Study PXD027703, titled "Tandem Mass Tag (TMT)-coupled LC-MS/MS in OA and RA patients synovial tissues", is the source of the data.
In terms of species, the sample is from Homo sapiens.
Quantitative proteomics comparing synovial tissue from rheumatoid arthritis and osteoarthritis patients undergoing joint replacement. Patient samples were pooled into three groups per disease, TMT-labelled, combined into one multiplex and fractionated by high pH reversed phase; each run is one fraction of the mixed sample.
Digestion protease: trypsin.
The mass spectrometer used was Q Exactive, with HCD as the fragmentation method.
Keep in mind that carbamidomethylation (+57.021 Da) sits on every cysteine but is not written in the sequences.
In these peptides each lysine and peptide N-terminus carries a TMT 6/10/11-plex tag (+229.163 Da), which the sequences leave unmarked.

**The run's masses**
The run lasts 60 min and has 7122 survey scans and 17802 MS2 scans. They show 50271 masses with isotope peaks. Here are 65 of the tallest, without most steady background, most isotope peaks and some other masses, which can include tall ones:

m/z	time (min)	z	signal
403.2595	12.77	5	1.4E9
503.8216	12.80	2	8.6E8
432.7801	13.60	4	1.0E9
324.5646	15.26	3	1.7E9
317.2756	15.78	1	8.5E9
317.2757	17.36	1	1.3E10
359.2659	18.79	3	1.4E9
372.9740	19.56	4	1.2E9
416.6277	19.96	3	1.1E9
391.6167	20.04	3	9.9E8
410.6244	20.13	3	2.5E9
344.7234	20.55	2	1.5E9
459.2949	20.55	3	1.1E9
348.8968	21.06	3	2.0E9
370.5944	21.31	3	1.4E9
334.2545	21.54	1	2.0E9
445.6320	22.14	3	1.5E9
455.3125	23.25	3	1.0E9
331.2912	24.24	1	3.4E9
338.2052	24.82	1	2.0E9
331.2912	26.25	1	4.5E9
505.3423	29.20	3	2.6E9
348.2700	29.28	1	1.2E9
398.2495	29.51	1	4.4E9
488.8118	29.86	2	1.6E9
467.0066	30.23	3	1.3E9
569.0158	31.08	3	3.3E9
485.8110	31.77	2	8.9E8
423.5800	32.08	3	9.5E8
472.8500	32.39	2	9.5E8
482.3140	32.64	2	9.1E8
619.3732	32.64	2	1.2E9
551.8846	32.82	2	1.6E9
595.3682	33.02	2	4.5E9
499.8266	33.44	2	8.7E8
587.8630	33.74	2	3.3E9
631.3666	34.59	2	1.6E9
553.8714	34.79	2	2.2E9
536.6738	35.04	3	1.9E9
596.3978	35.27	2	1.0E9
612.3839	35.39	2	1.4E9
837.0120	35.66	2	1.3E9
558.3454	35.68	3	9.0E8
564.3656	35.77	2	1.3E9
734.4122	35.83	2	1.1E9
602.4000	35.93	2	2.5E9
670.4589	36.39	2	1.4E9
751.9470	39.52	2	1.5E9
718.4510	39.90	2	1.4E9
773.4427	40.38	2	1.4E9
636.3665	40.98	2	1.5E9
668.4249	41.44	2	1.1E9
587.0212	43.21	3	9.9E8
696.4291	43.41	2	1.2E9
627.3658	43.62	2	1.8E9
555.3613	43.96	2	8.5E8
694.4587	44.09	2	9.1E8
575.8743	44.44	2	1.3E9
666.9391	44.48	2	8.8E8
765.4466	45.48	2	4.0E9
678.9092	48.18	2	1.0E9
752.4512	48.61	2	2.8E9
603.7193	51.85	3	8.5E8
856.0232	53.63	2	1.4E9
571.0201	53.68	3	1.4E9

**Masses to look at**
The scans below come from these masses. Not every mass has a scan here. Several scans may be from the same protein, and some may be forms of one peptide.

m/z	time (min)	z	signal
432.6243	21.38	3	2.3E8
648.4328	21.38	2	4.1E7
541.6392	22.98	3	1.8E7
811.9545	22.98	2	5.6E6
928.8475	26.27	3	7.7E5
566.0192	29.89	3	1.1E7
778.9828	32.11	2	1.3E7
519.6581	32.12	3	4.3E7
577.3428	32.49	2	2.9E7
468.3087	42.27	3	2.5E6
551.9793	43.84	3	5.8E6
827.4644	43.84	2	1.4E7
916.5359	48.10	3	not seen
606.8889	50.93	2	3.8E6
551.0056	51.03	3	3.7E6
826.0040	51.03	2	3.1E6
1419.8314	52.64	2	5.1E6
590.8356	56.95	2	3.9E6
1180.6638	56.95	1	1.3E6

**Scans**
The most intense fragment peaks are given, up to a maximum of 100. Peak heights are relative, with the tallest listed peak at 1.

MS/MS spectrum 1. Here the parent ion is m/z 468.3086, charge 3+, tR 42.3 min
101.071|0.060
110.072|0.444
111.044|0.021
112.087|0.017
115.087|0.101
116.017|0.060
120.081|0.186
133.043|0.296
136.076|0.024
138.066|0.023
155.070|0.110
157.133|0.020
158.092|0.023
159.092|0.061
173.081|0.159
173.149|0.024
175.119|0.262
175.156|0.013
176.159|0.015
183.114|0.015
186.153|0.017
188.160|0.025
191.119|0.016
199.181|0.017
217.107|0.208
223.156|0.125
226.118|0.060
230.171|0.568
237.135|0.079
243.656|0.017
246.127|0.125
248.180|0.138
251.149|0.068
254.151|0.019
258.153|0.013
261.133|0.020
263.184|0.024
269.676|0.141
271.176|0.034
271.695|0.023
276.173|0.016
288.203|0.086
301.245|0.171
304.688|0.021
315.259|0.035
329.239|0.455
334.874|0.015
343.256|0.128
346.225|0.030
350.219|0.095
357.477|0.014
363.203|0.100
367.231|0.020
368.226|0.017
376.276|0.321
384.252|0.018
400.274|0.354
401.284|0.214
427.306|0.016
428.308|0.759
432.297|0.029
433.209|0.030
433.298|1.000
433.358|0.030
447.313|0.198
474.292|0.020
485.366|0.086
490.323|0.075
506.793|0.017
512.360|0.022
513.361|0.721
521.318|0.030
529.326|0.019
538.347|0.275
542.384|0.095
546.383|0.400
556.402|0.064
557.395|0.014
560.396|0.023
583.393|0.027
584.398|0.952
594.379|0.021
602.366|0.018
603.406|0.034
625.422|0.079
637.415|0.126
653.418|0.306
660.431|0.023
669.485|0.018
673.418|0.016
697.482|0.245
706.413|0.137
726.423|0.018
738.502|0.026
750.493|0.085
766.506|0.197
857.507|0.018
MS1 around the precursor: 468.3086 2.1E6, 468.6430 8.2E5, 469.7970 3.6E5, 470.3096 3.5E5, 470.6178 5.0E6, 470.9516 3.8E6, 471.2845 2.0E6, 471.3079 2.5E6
Peak identities: 175.119 [y1], 288.203 [y2], 401.284 [y3], 538.347 [y4], 269.676 [y4++], 637.415 [y5], 750.493 [y6], 329.239 [b1], 428.308 [b2], 653.418 [b4], 766.506 [b5], 158.092 [y1-NH3], 271.176 [y2-NH3], 521.318 [y4-NH3], 529.326 [y9-NH3++], 301.245 [a1], 625.422 [a4], 350.219 [internal LVH], 101.071 [immonium Q], 110.072 [immonium H], 112.087 [immonium R-NH3], 230.171 [intact tag]
Sequences that fit:
1. VVPQLVHILR (prob. 99%)
From: AP-1 complex subunit gamma-like 2 (AP1G2, O75843)

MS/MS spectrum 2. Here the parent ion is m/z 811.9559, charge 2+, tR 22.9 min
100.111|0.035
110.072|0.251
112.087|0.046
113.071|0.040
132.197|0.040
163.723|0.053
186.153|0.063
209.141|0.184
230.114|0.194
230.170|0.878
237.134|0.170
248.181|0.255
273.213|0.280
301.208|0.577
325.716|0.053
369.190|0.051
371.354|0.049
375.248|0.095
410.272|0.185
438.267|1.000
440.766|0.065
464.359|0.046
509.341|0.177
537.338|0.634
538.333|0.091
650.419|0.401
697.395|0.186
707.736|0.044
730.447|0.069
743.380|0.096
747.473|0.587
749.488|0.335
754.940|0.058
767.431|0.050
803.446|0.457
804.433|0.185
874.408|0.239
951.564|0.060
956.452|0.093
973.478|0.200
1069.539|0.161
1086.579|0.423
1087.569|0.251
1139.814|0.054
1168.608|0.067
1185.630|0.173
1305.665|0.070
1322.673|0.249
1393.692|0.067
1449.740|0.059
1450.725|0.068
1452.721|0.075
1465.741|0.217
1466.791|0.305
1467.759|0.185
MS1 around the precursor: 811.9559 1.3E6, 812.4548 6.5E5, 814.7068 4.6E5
Peak identities: 230.114 [y2], 743.380 [y7], 874.408 [y8], 973.478 [y9], 1086.579 [y10], 1185.630 [y11], 301.208 [b1], 438.267 [b2], 537.338 [b3], 650.419 [b4], 749.488 [b5], 440.766 [b6++], 951.564 [b7], 697.395 [b11++], 369.190 [y3-NH3], 956.452 [y9-NH3], 1069.539 [y10-NH3], 1168.608 [y11-NH3], 1305.665 [y12-NH3], 273.213 [a1], 410.272 [a2], 509.341 [a3], 803.446 [prec-NH3++], 209.141 [internal HV-CO], 237.134 [internal HV], 110.072 [immonium H], 112.087 [immonium R-NH3], 230.170 [intact tag]
Sequences that fit:
1. AHVIVMAATNRPN (prob. 99%)
From: Transitional endoplasmic reticulum ATPase (VCP, P55072)

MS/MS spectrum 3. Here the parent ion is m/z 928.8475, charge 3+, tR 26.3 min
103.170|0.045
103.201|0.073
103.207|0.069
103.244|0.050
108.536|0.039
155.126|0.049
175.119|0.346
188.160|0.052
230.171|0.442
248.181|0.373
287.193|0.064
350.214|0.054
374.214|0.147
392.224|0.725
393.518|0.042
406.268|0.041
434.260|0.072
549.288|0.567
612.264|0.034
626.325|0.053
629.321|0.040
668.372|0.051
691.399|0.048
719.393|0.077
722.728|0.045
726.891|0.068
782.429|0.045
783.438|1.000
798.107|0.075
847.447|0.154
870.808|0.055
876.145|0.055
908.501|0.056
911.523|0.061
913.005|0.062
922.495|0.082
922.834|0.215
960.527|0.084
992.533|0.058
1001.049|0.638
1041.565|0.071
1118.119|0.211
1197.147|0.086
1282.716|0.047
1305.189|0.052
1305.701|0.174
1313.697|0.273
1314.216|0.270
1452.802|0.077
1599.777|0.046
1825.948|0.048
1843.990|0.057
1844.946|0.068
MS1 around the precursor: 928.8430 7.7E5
Peak identities: no assignments
Sequences that fit: no peptide assigned

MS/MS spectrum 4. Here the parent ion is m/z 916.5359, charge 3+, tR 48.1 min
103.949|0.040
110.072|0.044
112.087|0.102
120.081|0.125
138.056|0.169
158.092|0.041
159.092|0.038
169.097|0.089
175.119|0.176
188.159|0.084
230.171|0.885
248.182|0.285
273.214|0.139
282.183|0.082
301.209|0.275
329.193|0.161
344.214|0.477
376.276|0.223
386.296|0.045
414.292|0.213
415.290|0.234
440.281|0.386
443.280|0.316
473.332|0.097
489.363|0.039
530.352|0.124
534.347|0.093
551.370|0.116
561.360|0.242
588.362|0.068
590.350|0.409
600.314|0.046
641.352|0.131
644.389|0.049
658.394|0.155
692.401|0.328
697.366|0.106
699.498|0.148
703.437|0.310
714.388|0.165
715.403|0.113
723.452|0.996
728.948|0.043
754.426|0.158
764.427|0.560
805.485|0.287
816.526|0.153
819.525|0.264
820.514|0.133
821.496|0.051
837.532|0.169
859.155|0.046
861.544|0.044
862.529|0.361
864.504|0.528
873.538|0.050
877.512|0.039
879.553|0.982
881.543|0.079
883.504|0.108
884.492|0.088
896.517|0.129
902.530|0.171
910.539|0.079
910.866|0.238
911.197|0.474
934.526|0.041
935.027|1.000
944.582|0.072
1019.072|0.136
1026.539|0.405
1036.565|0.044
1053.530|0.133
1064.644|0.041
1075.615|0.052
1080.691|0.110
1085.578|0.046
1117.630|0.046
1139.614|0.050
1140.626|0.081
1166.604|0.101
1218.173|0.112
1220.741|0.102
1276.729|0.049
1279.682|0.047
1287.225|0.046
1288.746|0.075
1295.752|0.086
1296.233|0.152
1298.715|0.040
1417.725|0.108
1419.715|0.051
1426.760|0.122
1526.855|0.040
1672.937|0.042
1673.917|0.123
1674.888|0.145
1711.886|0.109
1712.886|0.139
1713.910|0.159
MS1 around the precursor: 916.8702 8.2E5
Peak identities: 175.119 [y1], 329.193 [y3], 879.553 [y8], 440.281 [y8++], 1220.741 [y11], 344.214 [b1], 443.280 [b2], 590.350 [b3], 703.437 [b4], 816.526 [b5], 873.538 [b6], 944.582 [b7], 658.394 [b10++], 764.427 [b12++], 877.512 [b14++], 935.027 [b15++], 1019.072 [b17++], 1075.615 [b18++], 158.092 [y1-NH3], 862.529 [y8-NH3], 415.290 [a2], 910.539 [prec-H2O+++], 910.866 [prec-NH3+++], 282.183 [internal PAI], 551.370 [internal PAILR], 112.087 [immonium R-NH3], 120.081 [immonium F], 230.171 [intact tag], 911.197 [prec-NH3+++ 13C]
Sequences that fit:
1. NVFIIGATNRPDIIDPAILRPGR (prob. 99%)
From: Transitional endoplasmic reticulum ATPase (VCP, P55072)

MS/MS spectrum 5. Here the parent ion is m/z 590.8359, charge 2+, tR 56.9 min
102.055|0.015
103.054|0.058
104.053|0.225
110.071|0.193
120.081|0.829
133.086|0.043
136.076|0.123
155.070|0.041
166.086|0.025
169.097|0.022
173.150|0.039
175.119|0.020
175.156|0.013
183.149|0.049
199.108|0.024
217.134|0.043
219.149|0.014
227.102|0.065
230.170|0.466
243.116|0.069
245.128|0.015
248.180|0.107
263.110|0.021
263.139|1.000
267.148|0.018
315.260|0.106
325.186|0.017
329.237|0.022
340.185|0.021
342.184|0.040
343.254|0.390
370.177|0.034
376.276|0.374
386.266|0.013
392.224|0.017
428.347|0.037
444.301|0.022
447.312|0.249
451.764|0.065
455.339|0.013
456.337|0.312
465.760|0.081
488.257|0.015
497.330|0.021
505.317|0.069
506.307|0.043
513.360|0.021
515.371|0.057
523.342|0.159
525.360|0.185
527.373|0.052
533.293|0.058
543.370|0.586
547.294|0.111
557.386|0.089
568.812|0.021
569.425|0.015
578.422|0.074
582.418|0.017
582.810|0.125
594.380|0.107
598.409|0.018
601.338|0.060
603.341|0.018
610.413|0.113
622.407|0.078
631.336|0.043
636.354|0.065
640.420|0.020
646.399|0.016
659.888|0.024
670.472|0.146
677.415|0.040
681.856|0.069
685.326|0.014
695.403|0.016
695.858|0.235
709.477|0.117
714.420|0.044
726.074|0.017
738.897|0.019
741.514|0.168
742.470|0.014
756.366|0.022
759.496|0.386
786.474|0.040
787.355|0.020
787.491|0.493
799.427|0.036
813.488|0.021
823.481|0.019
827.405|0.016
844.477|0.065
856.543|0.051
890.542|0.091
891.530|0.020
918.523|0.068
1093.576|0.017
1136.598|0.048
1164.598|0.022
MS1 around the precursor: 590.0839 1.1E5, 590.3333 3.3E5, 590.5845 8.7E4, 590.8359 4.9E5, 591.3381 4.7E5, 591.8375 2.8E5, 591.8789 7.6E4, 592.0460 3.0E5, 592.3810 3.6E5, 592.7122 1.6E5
Peak identities: 166.086 [y1], 263.139 [y2], 343.254 [b1], 456.337 [b2], 543.370 [b3], 640.420 [b4], 787.491 [b5], 918.523 [b6], 245.128 [y2-H2O], 525.360 [b3-H2O], 622.407 [b4-H2O], 315.260 [a1], 428.347 [a2], 515.371 [a3], 759.496 [a5], 104.053 [immonium M], 120.081 [immonium F], 230.170 [intact tag]
Sequences that fit:
1. LLSPFMPF (prob. 99%)
From: Valine--tRNA ligase (VARS1, P26640)

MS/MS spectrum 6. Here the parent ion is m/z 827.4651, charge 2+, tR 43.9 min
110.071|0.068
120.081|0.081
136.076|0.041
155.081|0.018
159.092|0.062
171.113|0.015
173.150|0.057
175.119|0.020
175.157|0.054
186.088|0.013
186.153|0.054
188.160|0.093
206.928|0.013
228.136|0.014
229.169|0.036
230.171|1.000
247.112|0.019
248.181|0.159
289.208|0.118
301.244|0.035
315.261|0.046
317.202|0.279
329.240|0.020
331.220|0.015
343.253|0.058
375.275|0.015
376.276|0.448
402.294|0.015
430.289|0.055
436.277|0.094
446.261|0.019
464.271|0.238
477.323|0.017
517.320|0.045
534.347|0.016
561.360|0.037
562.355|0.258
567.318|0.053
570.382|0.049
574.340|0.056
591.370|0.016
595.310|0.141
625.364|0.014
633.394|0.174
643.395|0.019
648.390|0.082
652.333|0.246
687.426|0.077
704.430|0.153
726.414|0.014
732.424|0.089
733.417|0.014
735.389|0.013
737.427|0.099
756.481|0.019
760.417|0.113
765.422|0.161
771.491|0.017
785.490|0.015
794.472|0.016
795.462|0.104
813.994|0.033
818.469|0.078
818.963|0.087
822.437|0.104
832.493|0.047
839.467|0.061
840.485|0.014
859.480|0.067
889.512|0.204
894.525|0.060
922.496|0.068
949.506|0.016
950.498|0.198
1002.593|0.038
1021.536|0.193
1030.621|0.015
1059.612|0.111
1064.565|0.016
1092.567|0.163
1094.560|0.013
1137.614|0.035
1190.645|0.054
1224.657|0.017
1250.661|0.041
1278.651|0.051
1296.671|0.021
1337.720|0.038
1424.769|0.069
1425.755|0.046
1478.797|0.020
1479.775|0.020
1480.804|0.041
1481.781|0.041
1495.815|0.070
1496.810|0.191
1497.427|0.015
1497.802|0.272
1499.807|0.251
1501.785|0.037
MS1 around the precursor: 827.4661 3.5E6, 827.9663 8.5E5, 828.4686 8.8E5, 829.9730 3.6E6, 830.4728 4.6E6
Peak identities: 376.276 [y1], 562.355 [y2], 633.394 [y3], 704.430 [y4], 832.493 [y5], 889.512 [y6], 1002.593 [y7], 1059.612 [y8], 1190.645 [y9], 1337.720 [y10], 317.202 [b1], 464.271 [b2], 595.310 [b3], 652.333 [b4], 765.422 [b5], 822.437 [b6], 950.498 [b7], 1021.536 [b8], 1092.567 [b9], 1278.651 [b10], 446.261 [b2-H2O], 289.208 [a1], 436.277 [a2], 567.318 [a3], 737.427 [a5], 922.496 [a7], 1250.661 [a10], 171.113 [internal GL], 186.088 [internal GQ], 228.136 [internal GLG], 120.081 [immonium F], 159.092 [immonium W], 230.171 [intact tag]
Sequences that fit:
1. SFMGLGQAAWK (prob. 99%)
From: Fumarylacetoacetase (FAH, P16930)

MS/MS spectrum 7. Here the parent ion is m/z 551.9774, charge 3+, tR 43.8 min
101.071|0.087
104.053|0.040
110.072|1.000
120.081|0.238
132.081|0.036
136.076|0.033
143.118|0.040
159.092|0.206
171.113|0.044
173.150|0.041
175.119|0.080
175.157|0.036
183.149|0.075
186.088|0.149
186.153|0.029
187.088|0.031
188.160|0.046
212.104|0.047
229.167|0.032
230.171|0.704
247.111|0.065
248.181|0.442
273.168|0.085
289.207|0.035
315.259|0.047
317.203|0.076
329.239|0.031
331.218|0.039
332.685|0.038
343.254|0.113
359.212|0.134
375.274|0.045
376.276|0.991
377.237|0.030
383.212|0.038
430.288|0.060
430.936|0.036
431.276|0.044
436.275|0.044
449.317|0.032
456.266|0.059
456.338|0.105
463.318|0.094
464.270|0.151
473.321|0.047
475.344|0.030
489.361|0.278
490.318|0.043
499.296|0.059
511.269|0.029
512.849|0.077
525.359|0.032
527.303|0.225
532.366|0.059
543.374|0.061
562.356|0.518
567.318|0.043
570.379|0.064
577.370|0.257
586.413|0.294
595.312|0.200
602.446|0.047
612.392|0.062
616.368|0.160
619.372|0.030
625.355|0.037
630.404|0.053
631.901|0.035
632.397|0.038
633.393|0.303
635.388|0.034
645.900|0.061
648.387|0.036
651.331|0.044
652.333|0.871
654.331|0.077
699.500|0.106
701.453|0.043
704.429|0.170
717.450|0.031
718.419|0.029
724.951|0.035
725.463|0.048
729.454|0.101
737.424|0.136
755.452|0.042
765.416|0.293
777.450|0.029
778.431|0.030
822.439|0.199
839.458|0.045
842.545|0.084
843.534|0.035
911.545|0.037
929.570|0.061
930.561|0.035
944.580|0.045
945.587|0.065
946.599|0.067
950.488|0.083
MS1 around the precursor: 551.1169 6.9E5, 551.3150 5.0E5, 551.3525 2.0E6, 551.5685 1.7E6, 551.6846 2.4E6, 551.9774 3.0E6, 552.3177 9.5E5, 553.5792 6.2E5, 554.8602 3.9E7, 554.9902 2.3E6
Same neutral mass as scan 6, at another charge and at about the same time. The peaks in common include scan 6's b3, b4, b5, b6, y1, y2, y3 and y4.
Peak identities: 376.276 [y1], 562.356 [y2], 633.393 [y3], 704.429 [y4], 317.203 [b1], 464.270 [b2], 595.312 [b3], 652.333 [b4], 765.416 [b5], 822.439 [b6], 273.168 [y2-NH3++], 616.368 [y3-NH3], 289.207 [a1], 436.275 [a2], 567.318 [a3], 737.424 [a5], 101.071 [immonium Q], 104.053 [immonium M], 120.081 [immonium F], 159.092 [immonium W], 230.171 [intact tag]
Sequences that fit:
1. SFMGLGQAAWK (prob. 99%)
From: Fumarylacetoacetase (FAH, P16930)

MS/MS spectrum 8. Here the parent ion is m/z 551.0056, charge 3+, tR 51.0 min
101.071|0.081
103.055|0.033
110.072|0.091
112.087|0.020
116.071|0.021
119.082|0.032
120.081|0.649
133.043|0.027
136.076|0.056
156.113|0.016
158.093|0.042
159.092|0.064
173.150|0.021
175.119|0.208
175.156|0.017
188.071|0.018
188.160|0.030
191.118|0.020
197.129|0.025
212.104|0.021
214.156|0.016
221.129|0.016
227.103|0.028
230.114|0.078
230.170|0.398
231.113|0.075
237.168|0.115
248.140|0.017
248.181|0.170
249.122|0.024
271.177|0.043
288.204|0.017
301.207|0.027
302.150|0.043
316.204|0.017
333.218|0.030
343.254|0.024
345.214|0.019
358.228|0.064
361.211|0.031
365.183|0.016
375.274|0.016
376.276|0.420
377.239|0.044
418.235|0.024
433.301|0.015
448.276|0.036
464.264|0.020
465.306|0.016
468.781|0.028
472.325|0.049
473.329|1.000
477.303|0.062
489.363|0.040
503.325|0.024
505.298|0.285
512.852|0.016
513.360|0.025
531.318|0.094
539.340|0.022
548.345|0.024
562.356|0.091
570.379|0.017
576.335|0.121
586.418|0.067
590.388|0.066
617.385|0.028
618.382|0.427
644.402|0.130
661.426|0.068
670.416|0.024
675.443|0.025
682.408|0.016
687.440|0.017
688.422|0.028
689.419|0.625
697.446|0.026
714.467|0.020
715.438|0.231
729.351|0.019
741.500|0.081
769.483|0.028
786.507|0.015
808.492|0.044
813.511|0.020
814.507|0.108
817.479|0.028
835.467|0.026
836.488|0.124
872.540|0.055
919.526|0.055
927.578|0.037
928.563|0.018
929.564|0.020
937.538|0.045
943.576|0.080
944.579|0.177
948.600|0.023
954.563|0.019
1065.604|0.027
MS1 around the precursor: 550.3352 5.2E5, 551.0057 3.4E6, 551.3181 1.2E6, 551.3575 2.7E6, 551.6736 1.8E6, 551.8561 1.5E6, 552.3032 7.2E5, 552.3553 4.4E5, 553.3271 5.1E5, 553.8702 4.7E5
Peak identities: 376.276 [y1], 473.329 [y2], 237.168 [y2++], 586.418 [y3], 714.467 [y4], 301.207 [b1], 358.228 [b2], 505.298 [b3], 618.382 [b4], 689.419 [b5], 836.488 [b6], 937.538 [b7], 697.446 [y4-NH3], 944.579 [y6-H2O], 919.526 [b7-H2O], 477.303 [a3], 590.388 [a4], 661.426 [a5], 808.492 [a6], 212.104 [internal TQ-H2O], 221.129 [internal FT-CO], 230.114 [internal TQ], 231.113 [internal FT-H2O], 249.122 [internal FT], 101.071 [immonium Q], 120.081 [immonium F], 230.170 [intact tag]
Sequences that fit:
1. AGFLAFTQLPK (prob. 99%)
From: DnaJ homolog subfamily C member 13 (DNAJC13, O75165)
Apparently also in the isolation window: FAQLQCLWK/3 at m/z 551.32, with 448.276 [b2], 562.356 [y2], 576.335 [b3], 675.443 [y3], 817.479 [b5], 835.467 [y4]

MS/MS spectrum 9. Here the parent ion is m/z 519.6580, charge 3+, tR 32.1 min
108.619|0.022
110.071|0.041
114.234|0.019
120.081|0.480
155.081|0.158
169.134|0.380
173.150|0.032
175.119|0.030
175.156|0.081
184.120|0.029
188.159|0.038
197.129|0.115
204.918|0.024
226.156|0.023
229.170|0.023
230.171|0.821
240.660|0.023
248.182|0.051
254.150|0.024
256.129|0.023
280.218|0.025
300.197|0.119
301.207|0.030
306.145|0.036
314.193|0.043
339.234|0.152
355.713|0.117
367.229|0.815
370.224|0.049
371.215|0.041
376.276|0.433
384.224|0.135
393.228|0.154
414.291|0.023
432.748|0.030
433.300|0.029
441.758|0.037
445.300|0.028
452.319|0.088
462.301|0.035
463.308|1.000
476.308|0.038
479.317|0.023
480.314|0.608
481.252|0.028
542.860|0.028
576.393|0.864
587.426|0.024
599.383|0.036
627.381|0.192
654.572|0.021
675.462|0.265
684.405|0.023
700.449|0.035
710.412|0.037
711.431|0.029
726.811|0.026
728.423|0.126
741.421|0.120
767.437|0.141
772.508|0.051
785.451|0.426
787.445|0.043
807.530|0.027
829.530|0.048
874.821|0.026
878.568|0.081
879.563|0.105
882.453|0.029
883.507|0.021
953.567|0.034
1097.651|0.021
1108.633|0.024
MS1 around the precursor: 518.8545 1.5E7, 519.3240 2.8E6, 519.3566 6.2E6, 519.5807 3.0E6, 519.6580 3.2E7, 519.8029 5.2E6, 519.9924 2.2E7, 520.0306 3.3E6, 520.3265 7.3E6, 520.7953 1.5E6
Peak identities: 376.276 [y1], 463.308 [y2], 576.393 [y3], 675.462 [y4], 772.508 [y5], 829.530 [y6], 367.229 [b1], 184.120 [b1++], 480.314 [b2], 240.660 [b2++], 627.381 [b3], 314.193 [b3++], 728.423 [b4], 785.451 [b5], 393.228 [b5++], 441.758 [b6++], 445.300 [y2-H2O], 462.301 [b2-H2O], 710.412 [b4-H2O], 355.713 [b4-H2O++], 767.437 [b5-H2O], 384.224 [b5-H2O++], 432.748 [b6-H2O++], 339.234 [a1], 452.319 [a2], 599.383 [a3], 155.081 [internal GP], 169.134 [internal PV-CO], 197.129 [internal PV], 254.150 [internal GPV], 256.129 [internal TGP], 306.145 [internal FTG], 110.071 [immonium H], 120.081 [immonium F], 230.171 [intact tag]
Sequences that fit:
1. HLFTGPVLSK (prob. 99%)
From: Fumarylacetoacetase (FAH, P16930)

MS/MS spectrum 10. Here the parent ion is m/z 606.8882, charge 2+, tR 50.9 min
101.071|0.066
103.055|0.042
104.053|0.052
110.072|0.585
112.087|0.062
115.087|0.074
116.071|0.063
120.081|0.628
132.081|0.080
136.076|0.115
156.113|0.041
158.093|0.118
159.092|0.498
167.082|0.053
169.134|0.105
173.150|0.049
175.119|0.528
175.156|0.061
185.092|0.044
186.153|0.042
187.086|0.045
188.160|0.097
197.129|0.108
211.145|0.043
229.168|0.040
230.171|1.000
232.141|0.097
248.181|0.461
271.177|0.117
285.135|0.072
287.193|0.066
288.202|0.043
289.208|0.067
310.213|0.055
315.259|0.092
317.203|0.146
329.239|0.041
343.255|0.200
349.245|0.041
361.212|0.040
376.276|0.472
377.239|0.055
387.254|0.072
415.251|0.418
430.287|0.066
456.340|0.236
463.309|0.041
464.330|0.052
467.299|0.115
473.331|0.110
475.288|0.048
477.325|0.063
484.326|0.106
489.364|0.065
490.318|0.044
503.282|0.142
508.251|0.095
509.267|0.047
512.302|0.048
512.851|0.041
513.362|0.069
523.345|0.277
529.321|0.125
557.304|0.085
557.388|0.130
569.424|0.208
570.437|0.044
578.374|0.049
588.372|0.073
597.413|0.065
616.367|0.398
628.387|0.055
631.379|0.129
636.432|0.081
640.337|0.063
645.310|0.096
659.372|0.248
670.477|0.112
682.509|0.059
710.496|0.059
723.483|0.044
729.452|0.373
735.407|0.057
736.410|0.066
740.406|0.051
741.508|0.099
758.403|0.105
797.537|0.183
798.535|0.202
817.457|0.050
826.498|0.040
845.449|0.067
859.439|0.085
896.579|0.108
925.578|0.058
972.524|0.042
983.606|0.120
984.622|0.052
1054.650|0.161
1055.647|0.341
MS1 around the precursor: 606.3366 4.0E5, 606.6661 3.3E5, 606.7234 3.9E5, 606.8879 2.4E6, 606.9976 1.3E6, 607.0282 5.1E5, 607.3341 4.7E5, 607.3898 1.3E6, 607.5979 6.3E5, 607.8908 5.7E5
Peak identities: 175.119 [y1], 288.202 [y2], 484.326 [y4], 597.413 [y5], 710.496 [y6], 896.579 [y7], 317.203 [b1], 503.282 [b2], 616.367 [b3], 729.452 [b4], 826.498 [b5], 925.578 [b6], 158.093 [y1-NH3], 271.177 [y2-NH3], 467.299 [y4-NH3], 289.208 [a1], 475.288 [a2], 588.372 [a3], 310.213 [internal LPV], 112.087 [immonium R-NH3], 159.092 [immonium W], 230.171 [intact tag]
Sequences that fit:
1. SWLLPVIR (prob. 99%)
From: RRP12-like protein (RRP12, Q5JTH9)

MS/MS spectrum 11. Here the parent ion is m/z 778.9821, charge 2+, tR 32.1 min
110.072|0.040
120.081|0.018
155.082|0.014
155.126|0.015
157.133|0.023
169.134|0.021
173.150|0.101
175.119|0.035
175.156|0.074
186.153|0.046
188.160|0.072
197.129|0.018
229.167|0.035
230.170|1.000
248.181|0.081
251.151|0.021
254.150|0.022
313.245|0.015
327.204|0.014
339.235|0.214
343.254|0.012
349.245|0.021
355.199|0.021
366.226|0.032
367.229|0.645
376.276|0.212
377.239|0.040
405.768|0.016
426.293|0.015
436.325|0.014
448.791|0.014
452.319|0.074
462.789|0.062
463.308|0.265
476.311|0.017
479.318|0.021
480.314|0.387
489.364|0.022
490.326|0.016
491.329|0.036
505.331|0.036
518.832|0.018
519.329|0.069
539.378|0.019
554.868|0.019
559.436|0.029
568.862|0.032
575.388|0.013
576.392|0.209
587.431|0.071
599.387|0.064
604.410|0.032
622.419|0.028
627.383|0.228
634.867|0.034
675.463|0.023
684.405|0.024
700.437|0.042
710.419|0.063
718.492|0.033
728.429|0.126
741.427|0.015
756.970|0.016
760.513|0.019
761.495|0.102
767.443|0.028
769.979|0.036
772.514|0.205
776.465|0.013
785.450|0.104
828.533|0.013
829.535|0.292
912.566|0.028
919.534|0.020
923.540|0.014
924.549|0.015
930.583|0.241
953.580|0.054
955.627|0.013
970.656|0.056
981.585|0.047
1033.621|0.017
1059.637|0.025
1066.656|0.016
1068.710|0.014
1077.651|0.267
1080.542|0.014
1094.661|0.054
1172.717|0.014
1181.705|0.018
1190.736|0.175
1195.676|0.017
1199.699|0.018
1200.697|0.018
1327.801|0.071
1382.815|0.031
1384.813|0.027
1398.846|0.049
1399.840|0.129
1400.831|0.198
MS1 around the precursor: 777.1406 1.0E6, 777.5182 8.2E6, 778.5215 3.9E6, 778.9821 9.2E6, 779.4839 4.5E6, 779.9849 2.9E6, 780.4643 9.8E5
Same neutral mass as scan 9, in a different charge state and at about the same time. Recurring here: that scan's b4, b5, y1, y2, y3, y4, y5 and y6.
Peak identities: 376.276 [y1], 463.308 [y2], 576.392 [y3], 675.463 [y4], 772.514 [y5], 829.535 [y6], 930.583 [y7], 1077.651 [y8], 1190.736 [y9], 367.229 [b1], 480.314 [b2], 627.383 [b3], 728.429 [b4], 785.450 [b5], 1094.661 [b8], 912.566 [y7-H2O], 1059.637 [y8-H2O], 1172.717 [y9-H2O], 710.419 [b4-H2O], 767.443 [b5-H2O], 339.235 [a1], 452.319 [a2], 599.387 [a3], 700.437 [a4], 1066.656 [a8], 769.979 [prec-H2O++], 155.082 [internal GP], 169.134 [internal PV-CO], 197.129 [internal PV], 254.150 [internal GPV], 355.199 [internal TGPV], 110.072 [immonium H], 120.081 [immonium F], 230.170 [intact tag]
Sequences that fit:
1. HLFTGPVLSK (prob. 99%)
From: Fumarylacetoacetase (FAH, P16930)

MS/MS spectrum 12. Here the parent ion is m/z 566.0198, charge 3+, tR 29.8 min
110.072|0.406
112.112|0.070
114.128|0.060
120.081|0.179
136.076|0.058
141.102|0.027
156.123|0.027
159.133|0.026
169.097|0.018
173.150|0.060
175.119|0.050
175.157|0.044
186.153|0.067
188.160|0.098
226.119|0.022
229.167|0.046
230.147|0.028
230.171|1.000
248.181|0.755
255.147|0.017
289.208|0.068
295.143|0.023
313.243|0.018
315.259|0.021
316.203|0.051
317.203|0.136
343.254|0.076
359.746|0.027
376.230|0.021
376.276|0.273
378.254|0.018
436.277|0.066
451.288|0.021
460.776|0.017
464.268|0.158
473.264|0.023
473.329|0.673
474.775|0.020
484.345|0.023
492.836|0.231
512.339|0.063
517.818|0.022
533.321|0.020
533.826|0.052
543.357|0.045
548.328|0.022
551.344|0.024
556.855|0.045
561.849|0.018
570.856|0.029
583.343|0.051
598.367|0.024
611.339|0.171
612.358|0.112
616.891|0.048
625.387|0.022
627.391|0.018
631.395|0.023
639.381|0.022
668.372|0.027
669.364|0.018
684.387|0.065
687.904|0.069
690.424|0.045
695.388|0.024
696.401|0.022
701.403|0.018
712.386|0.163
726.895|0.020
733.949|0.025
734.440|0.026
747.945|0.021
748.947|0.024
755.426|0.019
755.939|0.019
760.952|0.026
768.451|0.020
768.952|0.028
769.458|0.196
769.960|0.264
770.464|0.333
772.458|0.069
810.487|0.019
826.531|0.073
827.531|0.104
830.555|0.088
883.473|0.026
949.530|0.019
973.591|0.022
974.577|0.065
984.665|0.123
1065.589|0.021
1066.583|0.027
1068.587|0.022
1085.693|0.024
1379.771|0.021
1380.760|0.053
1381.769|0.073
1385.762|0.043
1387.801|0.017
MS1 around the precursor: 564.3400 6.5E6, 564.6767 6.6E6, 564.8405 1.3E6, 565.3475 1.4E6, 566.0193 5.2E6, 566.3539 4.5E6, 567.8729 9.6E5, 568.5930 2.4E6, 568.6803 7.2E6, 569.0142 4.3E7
Peak identities: 376.276 [y1], 473.329 [y2], 984.665 [y5], 492.836 [y5++], 1085.693 [y6], 543.357 [y6++], 616.891 [y7++], 690.424 [y8++], 317.203 [b1], 464.268 [b2], 611.339 [b3], 712.386 [b4], 612.358 [b7++], 289.208 [a1], 436.277 [a2], 583.343 [a3], 684.387 [a4], 512.339 [internal PGK], 120.081 [immonium F], 230.171 [intact tag]
Sequences that fit:
1. SFFTPGKPK (prob. 99%)
From: Sister chromatid cohesion protein PDS5 homolog B (PDS5B, Q9NTI5)

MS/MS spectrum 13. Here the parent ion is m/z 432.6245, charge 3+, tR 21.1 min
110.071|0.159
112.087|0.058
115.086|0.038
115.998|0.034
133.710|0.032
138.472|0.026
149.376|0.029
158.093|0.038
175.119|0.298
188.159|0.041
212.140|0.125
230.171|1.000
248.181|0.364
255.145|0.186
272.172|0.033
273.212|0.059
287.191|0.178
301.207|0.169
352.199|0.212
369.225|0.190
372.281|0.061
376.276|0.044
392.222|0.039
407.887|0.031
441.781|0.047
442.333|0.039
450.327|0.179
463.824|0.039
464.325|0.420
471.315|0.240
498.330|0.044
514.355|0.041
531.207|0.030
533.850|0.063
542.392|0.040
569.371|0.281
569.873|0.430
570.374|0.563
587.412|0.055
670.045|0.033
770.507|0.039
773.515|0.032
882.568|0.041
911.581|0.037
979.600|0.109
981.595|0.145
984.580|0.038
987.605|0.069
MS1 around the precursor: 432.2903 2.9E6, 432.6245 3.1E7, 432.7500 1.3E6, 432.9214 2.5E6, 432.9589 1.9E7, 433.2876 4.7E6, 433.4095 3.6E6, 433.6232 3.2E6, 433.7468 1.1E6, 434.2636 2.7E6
Peak identities: 175.119 [y1], 272.172 [y2], 369.225 [y3], 882.568 [y6], 498.330 [y7++], 301.207 [b1], 471.315 [b3], 570.374 [b4], 464.325 [b5++], 158.093 [y1-NH3], 255.145 [y2-NH3], 352.199 [y3-NH3], 273.212 [a1], 514.355 [internal GVK], 112.087 [immonium R-NH3], 230.171 [intact tag]
Sequences that fit:
1. AIGVKPPR (prob. 99%)
From: Transitional endoplasmic reticulum ATPase (VCP, P55072)

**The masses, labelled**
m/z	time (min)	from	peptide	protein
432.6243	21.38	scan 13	AIGVKPPR	VCP
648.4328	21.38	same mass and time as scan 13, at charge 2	AIGVKPPR	VCP
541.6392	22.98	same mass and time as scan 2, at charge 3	AHVIVMAATNRPN	VCP
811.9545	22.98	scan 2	AHVIVMAATNRPN	VCP
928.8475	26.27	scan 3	unassigned	-
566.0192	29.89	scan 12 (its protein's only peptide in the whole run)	SFFTPGKPK	PDS5B (rests on one peptide)
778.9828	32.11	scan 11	HLFTGPVLSK	FAH
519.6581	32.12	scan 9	HLFTGPVLSK	FAH
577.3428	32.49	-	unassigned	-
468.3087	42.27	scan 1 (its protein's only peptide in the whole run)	VVPQLVHILR	AP1G2 (rests on one peptide)
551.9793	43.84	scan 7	SFMGLGQAAWK	FAH
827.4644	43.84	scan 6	SFMGLGQAAWK	FAH
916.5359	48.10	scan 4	NVFIIGATNRPDIIDPAILRPGR	VCP
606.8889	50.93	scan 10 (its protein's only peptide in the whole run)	SWLLPVIR	RRP12 (rests on one peptide)
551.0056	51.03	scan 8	AGFLAFTQLPK	DNAJC13
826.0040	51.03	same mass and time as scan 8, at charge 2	AGFLAFTQLPK	DNAJC13
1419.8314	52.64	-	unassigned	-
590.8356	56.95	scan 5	LLSPFMPF	VARS1
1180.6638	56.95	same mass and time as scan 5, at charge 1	LLSPFMPF	VARS1

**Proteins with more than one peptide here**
- Scans 2, 4 and 13: 3 peptides of Transitional endoplasmic reticulum ATPase (VCP, P55072). These scans cover residues 232-239, 339-351 and 616-638 of its 806 residues.
- Scans 6, 7, 9 and 11: 2 peptides of Fumarylacetoacetase (FAH, P16930). These scans cover residues 48-57 and 69-79 of its 419 residues.